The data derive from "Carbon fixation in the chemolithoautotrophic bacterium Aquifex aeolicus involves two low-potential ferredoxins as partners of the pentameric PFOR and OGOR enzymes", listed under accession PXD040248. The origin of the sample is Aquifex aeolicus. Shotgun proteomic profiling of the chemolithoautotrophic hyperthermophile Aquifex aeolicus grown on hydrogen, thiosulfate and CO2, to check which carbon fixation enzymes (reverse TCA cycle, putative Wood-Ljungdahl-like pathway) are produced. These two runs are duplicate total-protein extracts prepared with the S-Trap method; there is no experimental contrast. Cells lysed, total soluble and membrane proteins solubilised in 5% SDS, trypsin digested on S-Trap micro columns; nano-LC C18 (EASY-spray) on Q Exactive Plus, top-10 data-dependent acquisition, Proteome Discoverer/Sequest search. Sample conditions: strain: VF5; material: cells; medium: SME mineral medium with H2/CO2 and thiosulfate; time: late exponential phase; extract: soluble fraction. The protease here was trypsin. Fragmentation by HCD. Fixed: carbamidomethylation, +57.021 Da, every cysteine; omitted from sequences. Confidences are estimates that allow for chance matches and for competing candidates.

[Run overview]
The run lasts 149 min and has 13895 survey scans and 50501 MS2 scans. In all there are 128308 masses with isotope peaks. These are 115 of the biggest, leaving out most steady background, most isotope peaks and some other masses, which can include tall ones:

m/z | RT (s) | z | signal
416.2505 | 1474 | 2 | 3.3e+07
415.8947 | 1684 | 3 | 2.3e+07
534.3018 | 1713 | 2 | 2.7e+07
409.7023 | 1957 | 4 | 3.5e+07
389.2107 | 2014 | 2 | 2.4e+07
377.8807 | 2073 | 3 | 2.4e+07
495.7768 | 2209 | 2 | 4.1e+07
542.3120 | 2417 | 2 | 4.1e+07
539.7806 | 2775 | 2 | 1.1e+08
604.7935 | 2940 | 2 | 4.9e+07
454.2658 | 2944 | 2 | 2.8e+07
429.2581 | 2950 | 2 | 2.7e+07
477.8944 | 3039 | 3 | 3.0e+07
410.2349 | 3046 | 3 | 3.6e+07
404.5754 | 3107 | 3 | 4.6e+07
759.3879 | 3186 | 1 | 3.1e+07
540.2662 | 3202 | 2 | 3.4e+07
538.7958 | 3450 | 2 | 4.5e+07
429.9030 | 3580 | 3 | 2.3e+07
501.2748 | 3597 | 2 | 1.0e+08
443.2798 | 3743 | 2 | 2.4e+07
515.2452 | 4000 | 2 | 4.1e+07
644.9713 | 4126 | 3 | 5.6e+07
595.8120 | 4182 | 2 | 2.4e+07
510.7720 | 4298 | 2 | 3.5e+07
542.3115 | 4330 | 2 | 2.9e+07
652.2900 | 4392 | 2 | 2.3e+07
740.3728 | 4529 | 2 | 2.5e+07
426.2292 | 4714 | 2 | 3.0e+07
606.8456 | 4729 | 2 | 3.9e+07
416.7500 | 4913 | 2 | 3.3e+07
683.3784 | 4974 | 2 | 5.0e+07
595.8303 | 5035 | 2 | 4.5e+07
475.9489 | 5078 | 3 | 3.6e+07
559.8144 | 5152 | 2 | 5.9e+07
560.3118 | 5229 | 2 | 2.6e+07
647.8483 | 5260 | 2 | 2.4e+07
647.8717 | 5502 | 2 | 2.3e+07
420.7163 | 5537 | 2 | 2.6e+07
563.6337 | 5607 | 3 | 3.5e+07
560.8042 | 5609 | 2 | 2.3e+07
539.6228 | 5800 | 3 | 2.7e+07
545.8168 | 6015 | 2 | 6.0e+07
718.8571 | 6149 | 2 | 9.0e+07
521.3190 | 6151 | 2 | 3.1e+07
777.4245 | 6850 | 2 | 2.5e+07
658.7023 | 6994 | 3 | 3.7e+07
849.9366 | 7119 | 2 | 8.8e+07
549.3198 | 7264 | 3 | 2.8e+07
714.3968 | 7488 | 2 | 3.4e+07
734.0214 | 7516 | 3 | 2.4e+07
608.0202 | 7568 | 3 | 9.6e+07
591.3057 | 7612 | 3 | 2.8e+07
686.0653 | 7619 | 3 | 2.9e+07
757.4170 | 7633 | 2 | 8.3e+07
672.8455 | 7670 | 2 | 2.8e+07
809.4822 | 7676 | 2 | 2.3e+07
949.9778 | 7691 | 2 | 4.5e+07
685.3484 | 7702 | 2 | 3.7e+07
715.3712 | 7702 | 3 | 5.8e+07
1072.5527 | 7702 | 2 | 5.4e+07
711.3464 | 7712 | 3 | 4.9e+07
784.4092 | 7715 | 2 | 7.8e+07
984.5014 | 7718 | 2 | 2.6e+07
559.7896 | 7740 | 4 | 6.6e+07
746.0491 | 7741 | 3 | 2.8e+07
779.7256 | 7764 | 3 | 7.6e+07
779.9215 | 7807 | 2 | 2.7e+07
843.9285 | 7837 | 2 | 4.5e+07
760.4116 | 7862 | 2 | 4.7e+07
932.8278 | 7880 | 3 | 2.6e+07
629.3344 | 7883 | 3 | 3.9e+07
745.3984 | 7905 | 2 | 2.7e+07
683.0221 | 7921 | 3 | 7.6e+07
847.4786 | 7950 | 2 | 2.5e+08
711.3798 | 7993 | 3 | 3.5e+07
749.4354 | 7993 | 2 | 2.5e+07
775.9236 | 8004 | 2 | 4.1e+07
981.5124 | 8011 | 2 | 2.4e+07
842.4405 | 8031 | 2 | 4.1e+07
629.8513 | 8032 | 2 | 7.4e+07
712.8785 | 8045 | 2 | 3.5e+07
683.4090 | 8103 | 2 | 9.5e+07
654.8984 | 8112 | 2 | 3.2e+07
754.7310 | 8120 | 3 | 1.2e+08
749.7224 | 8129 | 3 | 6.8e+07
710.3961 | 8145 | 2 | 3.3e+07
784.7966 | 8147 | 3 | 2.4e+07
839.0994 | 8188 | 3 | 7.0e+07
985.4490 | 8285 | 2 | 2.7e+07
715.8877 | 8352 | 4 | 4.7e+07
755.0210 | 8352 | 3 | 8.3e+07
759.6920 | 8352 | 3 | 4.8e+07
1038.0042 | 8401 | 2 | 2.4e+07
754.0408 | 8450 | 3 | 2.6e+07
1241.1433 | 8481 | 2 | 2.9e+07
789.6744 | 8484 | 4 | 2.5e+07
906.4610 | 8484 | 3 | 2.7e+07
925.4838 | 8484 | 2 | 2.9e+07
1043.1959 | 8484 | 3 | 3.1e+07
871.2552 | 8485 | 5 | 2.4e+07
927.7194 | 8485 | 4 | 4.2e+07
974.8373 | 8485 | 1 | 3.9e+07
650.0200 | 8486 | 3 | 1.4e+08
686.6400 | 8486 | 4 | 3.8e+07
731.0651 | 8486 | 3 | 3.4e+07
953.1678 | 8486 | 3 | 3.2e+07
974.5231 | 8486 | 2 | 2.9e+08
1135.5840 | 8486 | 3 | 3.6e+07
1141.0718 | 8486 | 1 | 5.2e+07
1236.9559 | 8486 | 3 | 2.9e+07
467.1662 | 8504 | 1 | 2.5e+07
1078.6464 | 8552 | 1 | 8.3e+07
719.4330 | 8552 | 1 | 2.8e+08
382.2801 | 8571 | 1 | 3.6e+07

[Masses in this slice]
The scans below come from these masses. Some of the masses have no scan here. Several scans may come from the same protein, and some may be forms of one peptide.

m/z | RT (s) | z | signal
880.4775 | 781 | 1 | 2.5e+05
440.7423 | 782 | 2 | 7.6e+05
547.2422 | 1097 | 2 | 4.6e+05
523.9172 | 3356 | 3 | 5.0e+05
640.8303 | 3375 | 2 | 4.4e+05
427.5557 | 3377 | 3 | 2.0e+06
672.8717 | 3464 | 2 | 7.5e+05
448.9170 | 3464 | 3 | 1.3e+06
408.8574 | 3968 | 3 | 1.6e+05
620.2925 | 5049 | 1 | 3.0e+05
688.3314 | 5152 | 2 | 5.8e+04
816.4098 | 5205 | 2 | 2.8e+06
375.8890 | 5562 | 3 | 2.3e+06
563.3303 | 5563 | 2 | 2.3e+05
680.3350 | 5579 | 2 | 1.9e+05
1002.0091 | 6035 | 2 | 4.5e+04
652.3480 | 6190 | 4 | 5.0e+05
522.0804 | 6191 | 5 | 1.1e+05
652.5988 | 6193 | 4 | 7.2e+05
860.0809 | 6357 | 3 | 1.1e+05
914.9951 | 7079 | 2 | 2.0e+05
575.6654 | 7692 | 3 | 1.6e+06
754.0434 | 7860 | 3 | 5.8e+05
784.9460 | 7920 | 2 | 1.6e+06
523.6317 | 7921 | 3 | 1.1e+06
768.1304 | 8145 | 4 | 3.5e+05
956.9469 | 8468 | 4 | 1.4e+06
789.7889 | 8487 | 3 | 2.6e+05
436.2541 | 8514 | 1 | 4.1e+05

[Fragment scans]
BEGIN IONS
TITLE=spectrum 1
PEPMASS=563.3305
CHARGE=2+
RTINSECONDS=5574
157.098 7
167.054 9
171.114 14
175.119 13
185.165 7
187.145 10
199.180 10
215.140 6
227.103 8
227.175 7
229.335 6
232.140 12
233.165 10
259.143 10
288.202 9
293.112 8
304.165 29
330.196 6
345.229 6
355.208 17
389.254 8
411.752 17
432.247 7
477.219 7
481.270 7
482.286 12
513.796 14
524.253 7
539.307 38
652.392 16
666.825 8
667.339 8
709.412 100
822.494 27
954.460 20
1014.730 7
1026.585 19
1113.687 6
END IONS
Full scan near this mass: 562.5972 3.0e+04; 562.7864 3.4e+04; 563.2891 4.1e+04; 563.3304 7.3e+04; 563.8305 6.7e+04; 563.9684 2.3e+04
Shortlist:
#1 VGFIGLGHLGR (0.99)
Protein: 3-hydroxyisobutyrate dehydrogenase (hibD, O66454)
What each peak is: y7 (709.412) | y5 (539.307) | b3 (304.165) | y8 (822.494) | y10 (1026.585) | y7²⁺ (355.208) | y8²⁺ (411.752) | y6 (652.392) | internal IG (171.114) | y10²⁺ (513.796) | y1 (175.119) | y4 (482.286) | y2 (232.140) | b2 (157.098) | y3 (345.229)

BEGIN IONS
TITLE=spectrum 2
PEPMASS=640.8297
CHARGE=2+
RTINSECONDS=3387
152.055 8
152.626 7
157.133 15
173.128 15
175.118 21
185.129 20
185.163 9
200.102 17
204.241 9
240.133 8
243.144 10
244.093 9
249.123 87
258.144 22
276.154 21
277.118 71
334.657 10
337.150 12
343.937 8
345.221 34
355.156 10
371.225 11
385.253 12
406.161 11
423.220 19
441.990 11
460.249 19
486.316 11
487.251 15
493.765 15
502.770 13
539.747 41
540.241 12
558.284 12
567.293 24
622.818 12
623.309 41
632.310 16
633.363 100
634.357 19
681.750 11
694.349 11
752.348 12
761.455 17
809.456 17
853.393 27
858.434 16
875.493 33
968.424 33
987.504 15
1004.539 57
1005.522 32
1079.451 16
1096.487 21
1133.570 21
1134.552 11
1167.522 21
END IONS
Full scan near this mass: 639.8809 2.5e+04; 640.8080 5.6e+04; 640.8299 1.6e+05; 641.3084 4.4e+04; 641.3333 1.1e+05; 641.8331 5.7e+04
Shortlist:
#1 FEENKPLFEK (0.99)
Protein: 3-hydroxyisobutyrate dehydrogenase (hibD, O66454)
What each peak is: y5 (633.363) | a2 (249.123) | b2 (277.118) | y8 (1004.539) | y7 (875.493) | b8 (1005.522) | y9²⁺ (567.293) | y2-H2O (258.144) | y9 (1133.570) | y2 (276.154) | y3 (423.220) | y6 (761.455) | precursor-NH3²⁺ (632.310) | b7 (858.434) | internal PLFE (487.251) | y8-H2O²⁺ (493.765) | b8-H2O (987.504) | y8²⁺ (502.770) | y9-H2O²⁺ (558.284) | b3 (406.161) | b9 (1134.552) | internal NK (243.144) | internal EN (244.093)

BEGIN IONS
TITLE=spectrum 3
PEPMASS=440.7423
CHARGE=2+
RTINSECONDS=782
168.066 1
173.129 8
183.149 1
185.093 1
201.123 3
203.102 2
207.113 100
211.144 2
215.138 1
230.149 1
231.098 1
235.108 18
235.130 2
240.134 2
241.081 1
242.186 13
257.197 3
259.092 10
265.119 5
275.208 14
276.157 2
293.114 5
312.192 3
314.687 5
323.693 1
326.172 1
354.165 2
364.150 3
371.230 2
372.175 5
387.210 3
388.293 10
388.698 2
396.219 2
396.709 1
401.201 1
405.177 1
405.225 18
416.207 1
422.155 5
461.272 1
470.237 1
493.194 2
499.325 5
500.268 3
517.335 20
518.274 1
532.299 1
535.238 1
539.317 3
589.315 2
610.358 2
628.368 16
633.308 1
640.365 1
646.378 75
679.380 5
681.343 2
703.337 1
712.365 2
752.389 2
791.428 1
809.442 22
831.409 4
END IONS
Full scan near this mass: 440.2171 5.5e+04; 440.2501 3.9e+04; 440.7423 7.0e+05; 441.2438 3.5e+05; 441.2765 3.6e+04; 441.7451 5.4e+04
Shortlist:
#1 AYEELKK (0.99)
Protein: 3-hydroxyisobutyrate dehydrogenase (hibD, O66454)
What each peak is: a2 (207.113) | y5 (646.378) | y6 (809.442) | y4 (517.335) | b2 (235.108) | y6²⁺ (405.225) | y5-H2O (628.368) | y2 (275.208) | internal LK (242.186) | y3 (388.293) | internal EE (259.092) | y4-H2O (499.325) | internal YE (293.114) | internal EEL (372.175) | internal YEE (422.155) | y5-H2O²⁺ (314.687) | internal YE-CO (265.119) | b3 (364.150) | y2-H2O (257.197) | internal EELK (500.268) | b4 (493.194) | internal ELK (371.230) | internal EEL-H2O (354.165) | y6-H2O²⁺ (396.219) | y6-NH3²⁺ (396.709) | internal EE-CO (231.098) | y6-H2O (791.428) | internal YEEL (535.238) | internal EE-H2O (241.081) | y5²⁺ (323.693)

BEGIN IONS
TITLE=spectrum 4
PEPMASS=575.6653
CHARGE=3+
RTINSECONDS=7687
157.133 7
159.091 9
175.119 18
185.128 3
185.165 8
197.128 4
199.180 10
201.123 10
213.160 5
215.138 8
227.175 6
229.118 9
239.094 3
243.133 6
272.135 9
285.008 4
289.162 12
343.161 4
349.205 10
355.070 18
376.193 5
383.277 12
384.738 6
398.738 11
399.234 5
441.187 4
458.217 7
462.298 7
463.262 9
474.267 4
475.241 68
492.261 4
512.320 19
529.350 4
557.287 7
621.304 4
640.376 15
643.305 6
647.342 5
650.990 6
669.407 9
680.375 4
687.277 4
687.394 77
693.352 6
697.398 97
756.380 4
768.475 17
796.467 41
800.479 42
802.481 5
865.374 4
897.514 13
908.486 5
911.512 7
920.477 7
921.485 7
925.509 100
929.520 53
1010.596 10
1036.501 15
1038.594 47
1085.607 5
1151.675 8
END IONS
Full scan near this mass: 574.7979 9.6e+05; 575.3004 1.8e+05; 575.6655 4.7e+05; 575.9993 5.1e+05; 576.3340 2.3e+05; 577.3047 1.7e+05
Shortlist:
#1 RLIEQGVELIVWNR (0.99)
Protein: 3-hydroxyisobutyrate dehydrogenase (hibD, O66454)
What each peak is: b8 (925.509) | b6 (697.398) | y5 (687.394) | y3 (475.241) | y7 (929.520) | b9 (1038.594) | y6 (800.479) | b7 (796.467) | b4 (512.320) | y1 (175.119) | a7 (768.475) | b5 (640.376) | a8 (897.514) | b3 (383.277) | y2 (289.162) | b7²⁺ (398.738) | internal VE-CO (201.123) | b6²⁺ (349.205) | a9 (1010.596) | internal LI-CO (199.180) | internal VE (229.118) | a6 (669.407) | y2-NH3 (272.135) | b8²⁺ (463.262) | W immonium (159.091) | b10 (1151.675) | internal IE-CO (215.138) | internal IV-CO (185.165) | y7-H2O (911.512) | y3-NH3 (458.217) | y4-NH3 (557.287) | internal IE (243.133) | internal LI (227.175) | internal IV (213.160) | y9 (1085.607) | b8-NH3 (908.486) | b6-NH3 (680.375)

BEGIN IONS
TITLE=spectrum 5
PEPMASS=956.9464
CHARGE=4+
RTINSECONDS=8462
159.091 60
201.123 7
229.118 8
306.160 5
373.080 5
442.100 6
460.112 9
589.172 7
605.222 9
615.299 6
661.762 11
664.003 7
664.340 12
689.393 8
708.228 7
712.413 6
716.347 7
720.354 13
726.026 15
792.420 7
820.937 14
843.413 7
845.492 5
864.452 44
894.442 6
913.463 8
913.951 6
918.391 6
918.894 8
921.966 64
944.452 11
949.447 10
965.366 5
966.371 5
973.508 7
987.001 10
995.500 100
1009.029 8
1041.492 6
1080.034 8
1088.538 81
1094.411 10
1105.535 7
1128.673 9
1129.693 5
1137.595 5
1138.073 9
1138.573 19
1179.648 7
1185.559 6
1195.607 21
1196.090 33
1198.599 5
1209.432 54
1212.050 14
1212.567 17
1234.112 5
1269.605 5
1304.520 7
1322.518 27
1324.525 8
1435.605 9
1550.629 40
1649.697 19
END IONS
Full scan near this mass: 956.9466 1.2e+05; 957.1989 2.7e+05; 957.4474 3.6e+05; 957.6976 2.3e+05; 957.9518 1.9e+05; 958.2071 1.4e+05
Shortlist: none found

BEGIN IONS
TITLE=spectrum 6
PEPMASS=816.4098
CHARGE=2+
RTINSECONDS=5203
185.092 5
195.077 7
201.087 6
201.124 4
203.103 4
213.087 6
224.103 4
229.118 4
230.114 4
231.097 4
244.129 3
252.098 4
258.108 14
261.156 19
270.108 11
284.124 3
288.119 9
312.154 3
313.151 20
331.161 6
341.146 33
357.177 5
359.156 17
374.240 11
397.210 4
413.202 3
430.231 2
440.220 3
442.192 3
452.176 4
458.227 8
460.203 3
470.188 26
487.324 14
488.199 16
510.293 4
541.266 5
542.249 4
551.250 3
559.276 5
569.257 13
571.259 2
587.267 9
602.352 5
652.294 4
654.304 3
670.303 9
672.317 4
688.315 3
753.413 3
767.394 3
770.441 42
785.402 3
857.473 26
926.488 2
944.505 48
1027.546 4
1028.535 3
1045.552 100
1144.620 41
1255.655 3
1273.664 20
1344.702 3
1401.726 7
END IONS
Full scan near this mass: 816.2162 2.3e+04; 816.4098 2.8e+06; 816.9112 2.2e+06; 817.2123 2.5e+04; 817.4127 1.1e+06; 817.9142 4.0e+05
Shortlist:
#1 ETGAEVTSSPADLINK (0.99)
Protein: 3-hydroxyisobutyrate dehydrogenase (hibD, O66454)
What each peak is: y10 (1045.552) | y9 (944.505) | y7 (770.441) | y11 (1144.620) | b4-H2O (341.146) | b5-H2O (470.188) | y8 (857.473) | y12 (1273.664) | y2 (261.156) | b4 (359.156) | b5 (488.199) | internal GAE (258.108) | y4 (487.324) | b6-H2O (569.257) | y3 (374.240) | b3-H2O (270.108) | b6 (587.267) | b3 (288.119) | b7-H2O (670.303) | y14 (1401.726) | a4 (331.161) | internal AE (201.087) | b2-H2O (213.087) | y5 (602.352) | internal GAEV (357.177) | internal SP (185.092) | a6 (559.276) | b2 (231.097) | internal PADLI (510.293) | internal VT (201.124) | y10-H2O (1027.546) | internal PADL (397.210) | internal EV (229.118) | internal TGA (230.114) | a2 (203.103) | internal PAD (284.124) | y13 (1344.702) | a5 (460.203) | b7 (688.315) | y12-H2O (1255.655) | y7-NH3 (753.413) | y2-NH3 (244.129) | y10-NH3 (1028.535) | y9-H2O (926.488)

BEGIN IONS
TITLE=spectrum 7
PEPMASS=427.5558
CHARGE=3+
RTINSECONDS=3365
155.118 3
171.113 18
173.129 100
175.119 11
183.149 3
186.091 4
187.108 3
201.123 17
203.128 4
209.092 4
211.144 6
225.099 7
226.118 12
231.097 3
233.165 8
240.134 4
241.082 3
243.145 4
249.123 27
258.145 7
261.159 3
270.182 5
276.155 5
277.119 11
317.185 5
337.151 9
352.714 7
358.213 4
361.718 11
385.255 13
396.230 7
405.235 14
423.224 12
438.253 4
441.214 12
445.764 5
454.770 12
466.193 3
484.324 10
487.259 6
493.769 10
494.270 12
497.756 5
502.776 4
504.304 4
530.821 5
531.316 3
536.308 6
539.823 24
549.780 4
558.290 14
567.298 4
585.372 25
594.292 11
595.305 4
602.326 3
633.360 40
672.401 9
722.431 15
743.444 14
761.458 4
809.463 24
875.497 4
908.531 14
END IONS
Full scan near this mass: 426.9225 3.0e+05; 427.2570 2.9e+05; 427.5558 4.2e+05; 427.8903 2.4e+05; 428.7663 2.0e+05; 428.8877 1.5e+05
The same neutral mass as scan 2, in a different charge state and at about the same time. The peaks in common include that scan's b2, y2, y3, y5, y6, y7, y8²⁺ and y9²⁺.
Shortlist:
#1 FEENKPLFEK (0.99)
Protein: 3-hydroxyisobutyrate dehydrogenase (hibD, O66454)
What each peak is: y5 (633.360) | a2 (249.123) | y6-H2O (743.444) | y9-H2O²⁺ (558.290) | y8-H2O²⁺ 13C (494.270) | y3 (423.224) | b2 (277.119) | y8-H2O²⁺ (493.769) | y2-H2O (258.145) | internal PLFE (487.259) | y4 (536.308) | y5²⁺ (317.185) | y2 (276.155) | internal PLF (358.213) | y8²⁺ (502.776) | y9²⁺ (567.298) | y6 (761.458) | y7 (875.497) | y7²⁺ (438.253)
Likely also present: TVAVVSHTVPIR/3 at m/z 426.92, with y1 (175.119) | b2 (201.123) | y3 (385.255) | y4 (484.324) | y5 (585.372) | y6 (722.431) | y7 (809.463) | y8 (908.531)

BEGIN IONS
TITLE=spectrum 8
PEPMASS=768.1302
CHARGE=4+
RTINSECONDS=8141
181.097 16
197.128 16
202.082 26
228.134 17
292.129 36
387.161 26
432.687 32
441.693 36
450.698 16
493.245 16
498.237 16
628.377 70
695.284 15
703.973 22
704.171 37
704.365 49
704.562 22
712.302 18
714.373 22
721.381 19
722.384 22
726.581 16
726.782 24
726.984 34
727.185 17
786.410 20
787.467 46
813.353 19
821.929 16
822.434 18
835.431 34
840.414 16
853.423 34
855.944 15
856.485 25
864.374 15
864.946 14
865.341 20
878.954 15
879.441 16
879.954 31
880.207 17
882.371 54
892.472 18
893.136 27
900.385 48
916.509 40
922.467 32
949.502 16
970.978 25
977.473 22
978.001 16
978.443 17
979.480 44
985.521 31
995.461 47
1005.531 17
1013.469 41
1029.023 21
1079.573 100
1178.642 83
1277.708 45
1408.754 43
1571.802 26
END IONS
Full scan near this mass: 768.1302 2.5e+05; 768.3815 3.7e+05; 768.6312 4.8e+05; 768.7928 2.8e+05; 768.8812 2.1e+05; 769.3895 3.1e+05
Shortlist:
#1 QDSHMLTSLVNSNAYMVVYEGVNELKK (0.99)
Protein: Molybdopterin molybdenumtransferase (moeA1, O66448)
What each peak is: y9 (1079.573) | y10 (1178.642) | b8-H2O (882.371) | b8 (900.385) | b9-H2O (995.461) | y7 (787.467) | y11 (1277.708) | y17²⁺ (979.480) | y12 (1408.754) | b9 (1013.469) | y8 (916.509) | b8-H2O²⁺ (441.693) | y16²⁺ (922.467) | internal NSNA (387.161) | internal NS (202.082) | y13 (1571.802) | y17-NH3²⁺ (970.978) | y18²⁺ (1029.023) | y13²⁺ (786.410) | b7 (813.353) | b6 (712.302) | y14²⁺ 13C (822.434) | b9-H2O²⁺ (498.237) | b8²⁺ (450.698) | internal YMVV (493.245) | y14²⁺ (821.929) | b6-NH3 (695.284) | y15²⁺ (878.954)

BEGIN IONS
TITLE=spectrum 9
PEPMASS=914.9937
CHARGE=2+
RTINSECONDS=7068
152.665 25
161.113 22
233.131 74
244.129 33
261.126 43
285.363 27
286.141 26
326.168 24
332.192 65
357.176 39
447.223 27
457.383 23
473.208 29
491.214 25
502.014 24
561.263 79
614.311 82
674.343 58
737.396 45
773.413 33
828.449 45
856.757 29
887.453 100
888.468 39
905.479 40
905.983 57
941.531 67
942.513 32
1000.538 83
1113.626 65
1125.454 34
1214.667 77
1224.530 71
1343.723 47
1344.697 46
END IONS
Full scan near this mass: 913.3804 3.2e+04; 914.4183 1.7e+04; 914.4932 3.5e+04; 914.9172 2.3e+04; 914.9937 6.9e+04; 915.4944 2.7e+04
Shortlist:
#1 AGIDKETLINVLNDGAGK as its M+1 isotope (0.99)
Protein: 3-hydroxyisobutyrate dehydrogenase (hibD, O66454)
What each peak is: y9 (887.453) | y10 (1000.538) | b6 (614.311) | y6 (561.263) | y12 (1214.667) | b9 (941.531) | y4 (332.192) | y11 (1113.626) | y7 (674.343) | precursor-NH3²⁺ (905.983) | y13 (1343.723) | b8 (828.449) | precursor-H2O²⁺ (905.479) | b4 (357.176) | internal DK (244.129) | y8 (773.413) | y5 (447.223) | internal GID (286.141)

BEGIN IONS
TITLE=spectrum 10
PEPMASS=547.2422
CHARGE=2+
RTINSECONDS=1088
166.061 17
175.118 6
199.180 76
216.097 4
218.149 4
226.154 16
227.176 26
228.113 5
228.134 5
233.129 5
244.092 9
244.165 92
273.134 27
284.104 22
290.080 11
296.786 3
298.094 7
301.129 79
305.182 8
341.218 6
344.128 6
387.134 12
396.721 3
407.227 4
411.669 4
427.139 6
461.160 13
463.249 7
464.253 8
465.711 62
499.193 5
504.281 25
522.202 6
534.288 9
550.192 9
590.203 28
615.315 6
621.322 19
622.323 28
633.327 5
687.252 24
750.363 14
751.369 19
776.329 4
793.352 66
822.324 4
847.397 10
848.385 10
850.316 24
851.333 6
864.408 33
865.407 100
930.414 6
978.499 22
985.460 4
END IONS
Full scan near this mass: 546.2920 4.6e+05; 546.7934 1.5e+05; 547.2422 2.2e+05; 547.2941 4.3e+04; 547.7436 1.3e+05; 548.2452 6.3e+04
Shortlist:
#1 YHCEPYPK (0.99)
Protein: Molybdopterin molybdenumtransferase (moeA1, O66448)
What each peak is: y2 (244.165) | b2 (301.129) | y6 (793.352) | y7²⁺ (465.711) | b4 (590.203) | a2 (273.134) | y4 (504.281) | b5 (687.252) | b6 (850.316) | y2-H2O (226.154) | b3 (461.160) | internal CEP (387.134) | internal CE (290.080) | internal CEPY (550.192) | internal HC (298.094) | internal HCE (427.139) | b5²⁺ (344.128) | y7 (930.414) | y5-H2O (615.315) | y5 (633.327) | a6 (822.324) | y3 (407.227) | y6-NH3 (776.329)
Likely also present: IINESAGTSAK/2 at m/z 545.79, with y2 (218.149) | b2 (227.176) | y3 (305.182) | b3 (341.218) | y5 (463.249) | y6 (534.288) | y7 (621.322) | y8 (750.363) | y9 (864.408)

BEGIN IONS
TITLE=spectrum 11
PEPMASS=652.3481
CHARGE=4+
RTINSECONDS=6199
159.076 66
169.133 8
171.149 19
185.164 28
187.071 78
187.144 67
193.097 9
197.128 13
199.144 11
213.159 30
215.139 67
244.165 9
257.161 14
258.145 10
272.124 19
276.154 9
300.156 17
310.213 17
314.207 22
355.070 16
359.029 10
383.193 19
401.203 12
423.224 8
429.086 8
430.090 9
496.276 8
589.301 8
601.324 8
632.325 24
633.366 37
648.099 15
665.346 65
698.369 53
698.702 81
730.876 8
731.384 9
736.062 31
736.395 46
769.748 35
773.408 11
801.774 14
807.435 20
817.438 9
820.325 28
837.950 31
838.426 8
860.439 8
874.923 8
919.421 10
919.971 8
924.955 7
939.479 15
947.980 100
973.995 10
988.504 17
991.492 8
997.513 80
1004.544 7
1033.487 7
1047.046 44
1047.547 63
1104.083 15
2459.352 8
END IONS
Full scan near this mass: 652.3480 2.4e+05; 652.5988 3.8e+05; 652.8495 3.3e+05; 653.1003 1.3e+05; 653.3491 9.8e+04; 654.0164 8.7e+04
Compared with scan 7, this peptide measures about 1325.72 Da heavier. Shared peaks include scan 7's y2, y3 and y5.
Shortlist:
#1 GELTIVVGGDKEKFEENKPLFEK (0.90)
Protein: 3-hydroxyisobutyrate dehydrogenase (hibD, O66454)
What each peak is: y16²⁺ (947.980) | y18³⁺ 13C (698.702) | y17²⁺ (997.513) | b2 (187.071) | internal LT-CO (187.144) | internal LT (215.139) | a2 (159.076) | y17³⁺ (665.346) | y18²⁺ 13C (1047.547) | y18³⁺ (698.369) | y19³⁺ 13C (736.395) | y18²⁺ (1047.046) | y5 (633.366) | y20³⁺ (769.748) | y19³⁺ (736.062) | internal IV (213.159) | internal IV-CO (185.164) | y16³⁺ (632.325) | internal TIV (314.207) | y21³⁺ (807.435) | b4-H2O (383.193) | internal VV-CO (171.149) | b3 (300.156) | y17-H2O²⁺ (988.504) | internal LT-H2O (197.128) | b4 (401.203) | internal VV (199.144) | y2-H2O (258.145) | y2 (276.154) | y3 (423.224) | b5-H2O (496.276) | y8 (1004.544)

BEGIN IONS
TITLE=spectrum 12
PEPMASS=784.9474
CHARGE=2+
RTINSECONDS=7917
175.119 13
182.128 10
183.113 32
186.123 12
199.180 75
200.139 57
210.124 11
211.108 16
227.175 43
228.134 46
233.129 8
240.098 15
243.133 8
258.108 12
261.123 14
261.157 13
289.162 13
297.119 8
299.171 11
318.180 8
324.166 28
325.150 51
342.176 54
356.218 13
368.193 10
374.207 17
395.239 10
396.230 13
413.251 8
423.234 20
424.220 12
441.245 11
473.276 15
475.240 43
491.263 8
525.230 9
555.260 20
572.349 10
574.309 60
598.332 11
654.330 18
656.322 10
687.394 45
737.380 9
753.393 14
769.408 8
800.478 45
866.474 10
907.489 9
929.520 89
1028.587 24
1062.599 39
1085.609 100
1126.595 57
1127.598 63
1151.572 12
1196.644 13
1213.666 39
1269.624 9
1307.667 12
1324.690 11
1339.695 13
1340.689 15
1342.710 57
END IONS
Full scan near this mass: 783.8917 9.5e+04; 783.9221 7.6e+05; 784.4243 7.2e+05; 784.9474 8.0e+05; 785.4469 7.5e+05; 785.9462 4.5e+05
Relative to scan 4, the neutral mass is about 156.09 Da lighter. Shared peaks include scan 4's y1, y2, y3, y5, y6, y7 and y9. Moved by the same mass: that scan's b4 to 356.218 (b3 here), b8 to 769.408 (b7 here).
Shortlist:
#1 LIEQGVELIVWNR (0.99)
Protein: 3-hydroxyisobutyrate dehydrogenase (hibD, O66454)
What each peak is: y9 (1085.609) | y7 (929.520) | a2 (199.180) | y4 (574.309) | y11 (1342.710) | y5 (687.394) | y6 (800.478) | b2 (227.175) | y3 (475.240) | y10 (1213.666) | y8 (1028.587) | internal EQ-H2O (240.098) | y10-NH3 (1196.644) | b3 (356.218) | y2 (289.162) | y1 (175.119) | internal EQ (258.108) | y11-H2O (1324.690) | y10-H2O²⁺ (598.332) | b7 (769.408) | internal IE (243.133)
Likely also present: QVNVPYIVVFM(+15.99)NK/2 at m/z 783.92, with b2 (228.134) | y2 (261.157) | b3 (342.176) | b4 (441.245) | y4 (555.260) | y5 (654.330) | y6 (753.393) | y7 (866.474) | y9 (1126.595)

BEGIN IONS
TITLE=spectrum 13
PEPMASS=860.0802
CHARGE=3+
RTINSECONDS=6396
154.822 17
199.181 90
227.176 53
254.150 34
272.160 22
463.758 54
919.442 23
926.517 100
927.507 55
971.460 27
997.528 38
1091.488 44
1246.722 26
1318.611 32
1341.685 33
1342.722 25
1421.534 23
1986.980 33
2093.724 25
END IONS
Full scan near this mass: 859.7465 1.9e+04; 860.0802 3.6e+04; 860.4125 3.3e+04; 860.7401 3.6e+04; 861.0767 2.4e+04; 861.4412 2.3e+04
Shortlist: none found

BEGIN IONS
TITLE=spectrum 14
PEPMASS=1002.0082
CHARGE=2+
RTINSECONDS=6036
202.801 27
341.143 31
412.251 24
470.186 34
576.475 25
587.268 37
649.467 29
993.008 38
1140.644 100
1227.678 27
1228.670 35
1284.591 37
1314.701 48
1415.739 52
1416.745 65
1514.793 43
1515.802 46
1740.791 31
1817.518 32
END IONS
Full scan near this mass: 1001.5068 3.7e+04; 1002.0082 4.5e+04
Shortlist:
#1 ETGAEVTSSPADLINKVDR as its M+1 isotope (0.90)
Protein: 3-hydroxyisobutyrate dehydrogenase (hibD, O66454)
What each peak is: y10 (1140.644) | y13 13C (1416.745) | y13 (1415.739) | y12 (1314.701) | y14 13C (1515.802) | y14 (1514.793) | precursor-NH3²⁺ (993.008) | b6 (587.268) | b5-H2O (470.186) | b4-H2O (341.143) | y11 (1227.678)

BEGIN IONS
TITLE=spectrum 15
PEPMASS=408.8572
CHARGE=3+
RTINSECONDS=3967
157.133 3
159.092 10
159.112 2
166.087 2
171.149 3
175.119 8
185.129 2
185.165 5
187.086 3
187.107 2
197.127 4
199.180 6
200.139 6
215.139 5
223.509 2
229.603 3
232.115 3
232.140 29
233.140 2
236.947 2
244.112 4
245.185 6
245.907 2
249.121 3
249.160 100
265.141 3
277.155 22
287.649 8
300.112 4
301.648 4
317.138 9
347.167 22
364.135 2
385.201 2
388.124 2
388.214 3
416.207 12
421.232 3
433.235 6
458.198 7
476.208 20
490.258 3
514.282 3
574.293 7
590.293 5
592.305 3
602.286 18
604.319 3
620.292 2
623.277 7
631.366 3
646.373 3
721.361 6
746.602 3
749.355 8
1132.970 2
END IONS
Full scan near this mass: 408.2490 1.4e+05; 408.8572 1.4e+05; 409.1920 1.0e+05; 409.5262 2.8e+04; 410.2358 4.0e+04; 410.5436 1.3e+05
Shortlist:
#1 CRVWFEN(+0.98)GR (0.99)
Protein: Molybdopterin molybdenumtransferase (moeA1, O66448)
What each peak is: y2 (232.140) | y3 (347.167) | y4 (476.208) | b4 (602.286) | b3 (416.207) | W immonium (159.092) | b2 (317.138) | y1 (175.119) | b5 (749.355) | a4 (574.293) | y4-H2O (458.198) | y5 (623.277) | a5 (721.361) | b4²⁺ (301.648) | b2-NH3 (300.112) | a3 (388.214) | y4-H2O²⁺ (229.603)

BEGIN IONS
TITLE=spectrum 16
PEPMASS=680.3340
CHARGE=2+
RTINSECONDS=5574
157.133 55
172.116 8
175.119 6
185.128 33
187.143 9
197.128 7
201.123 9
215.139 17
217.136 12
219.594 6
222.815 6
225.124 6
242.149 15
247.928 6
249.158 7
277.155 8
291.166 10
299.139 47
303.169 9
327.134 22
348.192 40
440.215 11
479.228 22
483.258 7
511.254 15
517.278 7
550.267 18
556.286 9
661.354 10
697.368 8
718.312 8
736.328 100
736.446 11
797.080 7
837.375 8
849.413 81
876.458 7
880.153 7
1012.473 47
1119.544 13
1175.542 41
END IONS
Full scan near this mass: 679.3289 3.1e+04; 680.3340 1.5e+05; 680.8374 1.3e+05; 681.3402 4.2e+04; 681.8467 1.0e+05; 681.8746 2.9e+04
Shortlist:
#1 AIYYLGEAGMGSK (0.99)
Protein: 3-hydroxyisobutyrate dehydrogenase (hibD, O66454)
What each peak is: y8 (736.328) | y9 (849.413) | a2 (157.133) | internal YY-CO (299.139) | y10 (1012.473) | y11 (1175.542) | b3 (348.192) | b2 (185.128) | y5 (479.228) | internal YY (327.134) | y6 (550.267) | b4 (511.254) | internal IYY (440.215) | y3 (291.166) | y8-H2O (718.312) | internal IY (277.155) | internal IY-CO (249.158) | a4 (483.258)

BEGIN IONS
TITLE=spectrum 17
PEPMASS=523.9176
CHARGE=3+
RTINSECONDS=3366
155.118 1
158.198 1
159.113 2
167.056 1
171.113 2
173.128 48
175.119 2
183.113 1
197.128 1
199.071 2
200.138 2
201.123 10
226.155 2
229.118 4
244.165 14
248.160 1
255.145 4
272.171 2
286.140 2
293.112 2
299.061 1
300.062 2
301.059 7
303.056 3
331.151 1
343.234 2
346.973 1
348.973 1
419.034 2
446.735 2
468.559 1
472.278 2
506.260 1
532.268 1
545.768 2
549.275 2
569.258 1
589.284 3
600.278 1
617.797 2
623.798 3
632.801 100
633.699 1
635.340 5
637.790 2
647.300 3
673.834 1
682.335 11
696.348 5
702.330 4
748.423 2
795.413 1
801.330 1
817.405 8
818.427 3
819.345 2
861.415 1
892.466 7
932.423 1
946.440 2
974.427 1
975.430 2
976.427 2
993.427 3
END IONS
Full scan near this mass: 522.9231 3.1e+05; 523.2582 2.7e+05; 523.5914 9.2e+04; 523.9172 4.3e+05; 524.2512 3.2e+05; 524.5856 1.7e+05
Shortlist: unknown

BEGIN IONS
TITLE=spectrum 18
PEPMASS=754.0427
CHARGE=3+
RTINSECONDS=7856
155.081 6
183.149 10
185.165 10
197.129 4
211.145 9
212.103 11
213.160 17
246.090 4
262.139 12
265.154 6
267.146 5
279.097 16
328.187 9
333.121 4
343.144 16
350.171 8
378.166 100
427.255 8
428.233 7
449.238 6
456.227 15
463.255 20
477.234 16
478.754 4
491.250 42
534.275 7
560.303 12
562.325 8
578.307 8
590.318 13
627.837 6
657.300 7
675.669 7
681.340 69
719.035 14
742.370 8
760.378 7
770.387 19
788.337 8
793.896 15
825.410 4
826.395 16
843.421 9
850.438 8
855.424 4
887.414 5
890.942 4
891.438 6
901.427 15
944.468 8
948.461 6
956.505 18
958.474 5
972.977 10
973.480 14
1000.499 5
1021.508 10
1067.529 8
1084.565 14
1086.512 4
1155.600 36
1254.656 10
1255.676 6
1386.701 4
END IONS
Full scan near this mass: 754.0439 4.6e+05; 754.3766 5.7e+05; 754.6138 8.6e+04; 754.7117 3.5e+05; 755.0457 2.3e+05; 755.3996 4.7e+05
Shortlist: unassigned

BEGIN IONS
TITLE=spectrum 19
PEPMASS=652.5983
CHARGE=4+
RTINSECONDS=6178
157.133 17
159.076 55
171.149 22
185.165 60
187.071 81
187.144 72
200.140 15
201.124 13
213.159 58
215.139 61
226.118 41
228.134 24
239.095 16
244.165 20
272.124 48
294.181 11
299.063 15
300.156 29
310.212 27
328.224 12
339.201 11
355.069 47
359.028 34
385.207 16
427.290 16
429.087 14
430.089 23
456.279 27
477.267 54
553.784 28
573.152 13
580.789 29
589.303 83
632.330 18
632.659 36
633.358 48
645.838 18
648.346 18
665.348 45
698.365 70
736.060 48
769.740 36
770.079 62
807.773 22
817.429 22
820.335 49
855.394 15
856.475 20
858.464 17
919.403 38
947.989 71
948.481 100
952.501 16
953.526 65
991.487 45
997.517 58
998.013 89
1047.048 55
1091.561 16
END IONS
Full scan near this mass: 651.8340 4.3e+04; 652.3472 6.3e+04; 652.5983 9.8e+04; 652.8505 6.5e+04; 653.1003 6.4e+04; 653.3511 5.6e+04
Shortlist:
#1 GELTIVVGGDKEKFEENKPLFEK as its M+1 isotope (0.80)
Protein: 3-hydroxyisobutyrate dehydrogenase (hibD, O66454), if the peptide is right
What each peak is: y17²⁺ 13C (998.013) | b2 (187.071) | y16²⁺ (947.989) | y18³⁺ (698.365) | y20³⁺ 13C (770.079) | y17²⁺ (997.517) | a2 (159.076) | y18²⁺ (1047.048) | y5 (633.358) | y19³⁺ (736.060) | y17³⁺ (665.348) | y16³⁺ 13C (632.659) | y20³⁺ (769.740) | b3 (300.156) | internal LTI-H2O (310.212) | y16³⁺ (632.330) | y7-NH3 (858.464) | internal LTIV (427.290) | internal LTI (328.224)

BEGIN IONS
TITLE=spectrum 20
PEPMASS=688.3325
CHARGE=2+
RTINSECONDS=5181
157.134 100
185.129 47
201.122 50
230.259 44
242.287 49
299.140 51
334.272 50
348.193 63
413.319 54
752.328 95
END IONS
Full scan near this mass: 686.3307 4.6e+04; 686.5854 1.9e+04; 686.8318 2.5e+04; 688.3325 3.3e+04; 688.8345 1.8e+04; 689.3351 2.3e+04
Against scan 16, this peptide measures about 16.00 Da heavier. Recurring here: that scan's b2 and b3. Moved by the same mass: scan 16's y8 to 752.328.
Shortlist:
#1 AIYYLGEAGM(+15.99)GSK (0.90)
Protein: 3-hydroxyisobutyrate dehydrogenase (hibD, O66454)
What each peak is: a2 (157.134) | y8 (752.328) | b3 (348.193) | b2 (185.129)

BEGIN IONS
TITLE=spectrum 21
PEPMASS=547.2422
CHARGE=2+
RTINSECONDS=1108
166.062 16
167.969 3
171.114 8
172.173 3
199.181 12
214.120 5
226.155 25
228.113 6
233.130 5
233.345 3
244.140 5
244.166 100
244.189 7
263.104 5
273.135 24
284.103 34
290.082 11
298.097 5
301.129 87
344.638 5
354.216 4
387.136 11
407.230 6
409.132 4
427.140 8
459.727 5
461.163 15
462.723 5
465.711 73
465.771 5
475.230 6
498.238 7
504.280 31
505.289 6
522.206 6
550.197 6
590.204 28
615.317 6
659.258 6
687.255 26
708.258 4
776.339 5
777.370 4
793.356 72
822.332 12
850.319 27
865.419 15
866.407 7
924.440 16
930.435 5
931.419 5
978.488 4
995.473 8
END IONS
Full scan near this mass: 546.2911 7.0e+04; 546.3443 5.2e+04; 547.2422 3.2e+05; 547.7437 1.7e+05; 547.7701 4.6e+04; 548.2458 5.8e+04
The same precursor as scan 10 and at about the same time. Shared peaks include that scan's b4, b5, b6, y2, y3, y4, y6 and y7²⁺.
Shortlist:
#1 YHCEPYPK (0.99)
Protein: Molybdopterin molybdenumtransferase (moeA1, O66448)
What each peak is: y2 (244.166) | b2 (301.129) | y7²⁺ (465.711) | y6 (793.356) | y4 (504.280) | b4 (590.204) | b6 (850.319) | b5 (687.255) | y2-H2O (226.155) | a2 (273.135) | b3 (461.163) | internal CEP (387.136) | internal CE (290.082) | internal HCE (427.140) | internal CEPY (550.197) | y3 (407.230) | y5-H2O (615.317) | a5 (659.258) | internal HC (298.097) | internal HCE-H2O (409.132)

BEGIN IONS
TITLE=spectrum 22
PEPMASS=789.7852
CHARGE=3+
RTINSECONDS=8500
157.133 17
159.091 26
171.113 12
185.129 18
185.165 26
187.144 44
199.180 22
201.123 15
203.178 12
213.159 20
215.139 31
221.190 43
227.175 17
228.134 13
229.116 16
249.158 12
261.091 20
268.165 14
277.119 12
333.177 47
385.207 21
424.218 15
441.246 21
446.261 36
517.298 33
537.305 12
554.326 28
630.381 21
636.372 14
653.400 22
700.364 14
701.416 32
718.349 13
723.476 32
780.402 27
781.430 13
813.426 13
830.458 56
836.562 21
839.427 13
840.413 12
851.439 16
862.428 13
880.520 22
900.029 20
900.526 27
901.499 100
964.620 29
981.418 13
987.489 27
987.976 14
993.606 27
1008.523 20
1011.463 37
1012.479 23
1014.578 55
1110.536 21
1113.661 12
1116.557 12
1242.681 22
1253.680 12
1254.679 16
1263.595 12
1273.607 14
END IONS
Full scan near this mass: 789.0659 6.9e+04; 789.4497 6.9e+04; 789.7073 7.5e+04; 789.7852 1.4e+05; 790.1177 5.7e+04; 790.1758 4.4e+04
Shortlist:
#1 LVNNIVLGGIMEVLAEAIAIGEK as its M+1 isotope (0.99)
Protein: 3-hydroxyisobutyrate dehydrogenase (hibD, O66454)
What each peak is: y9 (901.499) | y8 (830.458) | y10 (1014.578) | y3 (333.177) | y4 (446.261) | y5 (517.298) | y7 (701.416) | b5 (554.326) | b10 (993.606) | a2 (185.165) | b6 (653.400) | y12 (1242.681) | b9 (880.520) | internal LAEA (385.207) | b4 (441.246) | y6 (630.381) | b2 (213.159) | internal ME (261.091) | internal LA (185.129) | internal LA-CO (157.133) | internal EV (229.116) | b12 13C (1254.679) | internal EV-CO (201.123) | b4-NH3 (424.218) | b6-NH3 (636.372) | internal NI (228.134) | y8-NH3 (813.426) | b5-NH3 (537.305) | y11 (1113.661) | internal LG (171.113) | b12 (1253.680)

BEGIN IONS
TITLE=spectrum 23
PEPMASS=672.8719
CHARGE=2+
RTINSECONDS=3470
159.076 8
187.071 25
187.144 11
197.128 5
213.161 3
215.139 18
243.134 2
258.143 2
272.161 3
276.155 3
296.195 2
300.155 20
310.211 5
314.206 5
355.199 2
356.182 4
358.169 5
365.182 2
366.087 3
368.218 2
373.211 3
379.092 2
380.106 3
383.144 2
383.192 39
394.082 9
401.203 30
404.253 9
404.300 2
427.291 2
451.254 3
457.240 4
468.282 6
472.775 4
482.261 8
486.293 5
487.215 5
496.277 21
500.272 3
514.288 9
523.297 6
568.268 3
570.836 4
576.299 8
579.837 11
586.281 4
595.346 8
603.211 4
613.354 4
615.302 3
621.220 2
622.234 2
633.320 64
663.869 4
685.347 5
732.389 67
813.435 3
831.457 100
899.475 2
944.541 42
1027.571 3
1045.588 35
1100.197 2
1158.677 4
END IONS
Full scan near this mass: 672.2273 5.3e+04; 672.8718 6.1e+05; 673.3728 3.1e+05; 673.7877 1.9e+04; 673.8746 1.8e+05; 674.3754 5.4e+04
Compared with scan 11, this peptide measures about 1261.63 Da lighter. Shared peaks include that scan's b2, b3, b4 and y2.
Shortlist:
#1 GELTIVVGGDKEK (0.99)
Protein: 3-hydroxyisobutyrate dehydrogenase (hibD, O66454)
What each peak is: y8 (831.457) | y7 (732.389) | y6 (633.320) | y9 (944.541) | b4-H2O (383.192) | y10 (1045.588) | b4 (401.203) | b2 (187.071) | b5-H2O (496.277) | b3 (300.155) | internal LT (215.139) | y11²⁺ (579.837) | internal LT-CO (187.144) | y3 (404.253) | b5 (514.288) | a2 (159.076) | b6-H2O (595.346) | y5 (576.299) | y10²⁺ (523.297) | a5 (486.293) | internal LT-H2O (197.128) | internal TIV (314.206) | internal GGDK (358.169) | y9²⁺ (472.775) | precursor-H2O²⁺ (663.869) | y11-H2O²⁺ (570.836) | b6 (613.354) | y11 (1158.677) | y2 (276.155) | a3 (272.161) | y10-H2O (1027.571) | internal IV (213.161) | a4 (373.211) | internal LTIV (427.291) | y2-H2O (258.143) | internal EL (243.134) | internal TIV-H2O (296.195)

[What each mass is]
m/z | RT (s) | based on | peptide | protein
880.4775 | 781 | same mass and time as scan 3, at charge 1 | AYEELKK | hibD
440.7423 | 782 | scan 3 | AYEELKK | hibD
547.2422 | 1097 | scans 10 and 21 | YHCEPYPK | moeA1
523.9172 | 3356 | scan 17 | not assigned | -
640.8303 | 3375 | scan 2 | FEENKPLFEK | hibD
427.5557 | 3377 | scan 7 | FEENKPLFEK | hibD
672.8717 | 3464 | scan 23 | GELTIVVGGDKEK | hibD
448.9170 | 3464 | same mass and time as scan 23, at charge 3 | GELTIVVGGDKEK | hibD
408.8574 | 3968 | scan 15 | CRVWFEN(+0.98)GR | moeA1
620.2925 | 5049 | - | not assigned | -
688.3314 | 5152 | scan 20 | AIYYLGEAGM(+15.99)GSK | hibD
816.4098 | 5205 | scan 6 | ETGAEVTSSPADLINK | hibD
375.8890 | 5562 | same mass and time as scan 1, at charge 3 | VGFIGLGHLGR | hibD
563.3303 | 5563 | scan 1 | VGFIGLGHLGR | hibD
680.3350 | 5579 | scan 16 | AIYYLGEAGMGSK | hibD
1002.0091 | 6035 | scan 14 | ETGAEVTSSPADLINKVDR as its M+1 isotope | hibD
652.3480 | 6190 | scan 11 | GELTIVVGGDKEKFEENKPLFEK | hibD
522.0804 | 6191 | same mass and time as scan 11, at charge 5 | GELTIVVGGDKEKFEENKPLFEK | hibD
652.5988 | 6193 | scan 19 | GELTIVVGGDKEKFEENKPLFEK as its M+1 isotope (uncertain) | hibD, if the peptide is right
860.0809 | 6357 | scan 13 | not assigned | -
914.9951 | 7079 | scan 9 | AGIDKETLINVLNDGAGK as its M+1 isotope | hibD
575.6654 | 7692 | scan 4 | RLIEQGVELIVWNR | hibD
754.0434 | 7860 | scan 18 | not assigned | -
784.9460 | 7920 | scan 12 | LIEQGVELIVWNR | hibD
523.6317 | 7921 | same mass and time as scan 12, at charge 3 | LIEQGVELIVWNR | hibD
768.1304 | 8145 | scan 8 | QDSHMLTSLVNSNAYMVVYEGVNELKK | moeA1
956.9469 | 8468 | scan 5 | not assigned | -
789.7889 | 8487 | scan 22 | LVNNIVLGGIMEVLAEAIAIGEK as its M+1 isotope | hibD
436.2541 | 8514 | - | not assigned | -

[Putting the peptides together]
- Scans 1, 2, 3, 4, 6, 7, 9, 11, 12, 14, 16, 20, 22 and 23: 12 peptides of 3-hydroxyisobutyrate dehydrogenase (hibD, O66454). These scans cover residues 3-13, 18-31, 42-60, 105-111, 131-153, 157-169 and 172-212 of its 288 residues. Scan 19 may belong here too.
- Scans 8, 10, 15 and 21: 3 peptides of Molybdopterin molybdenumtransferase (moeA1, O66448). These scans cover residues 350-393 of its 402 residues.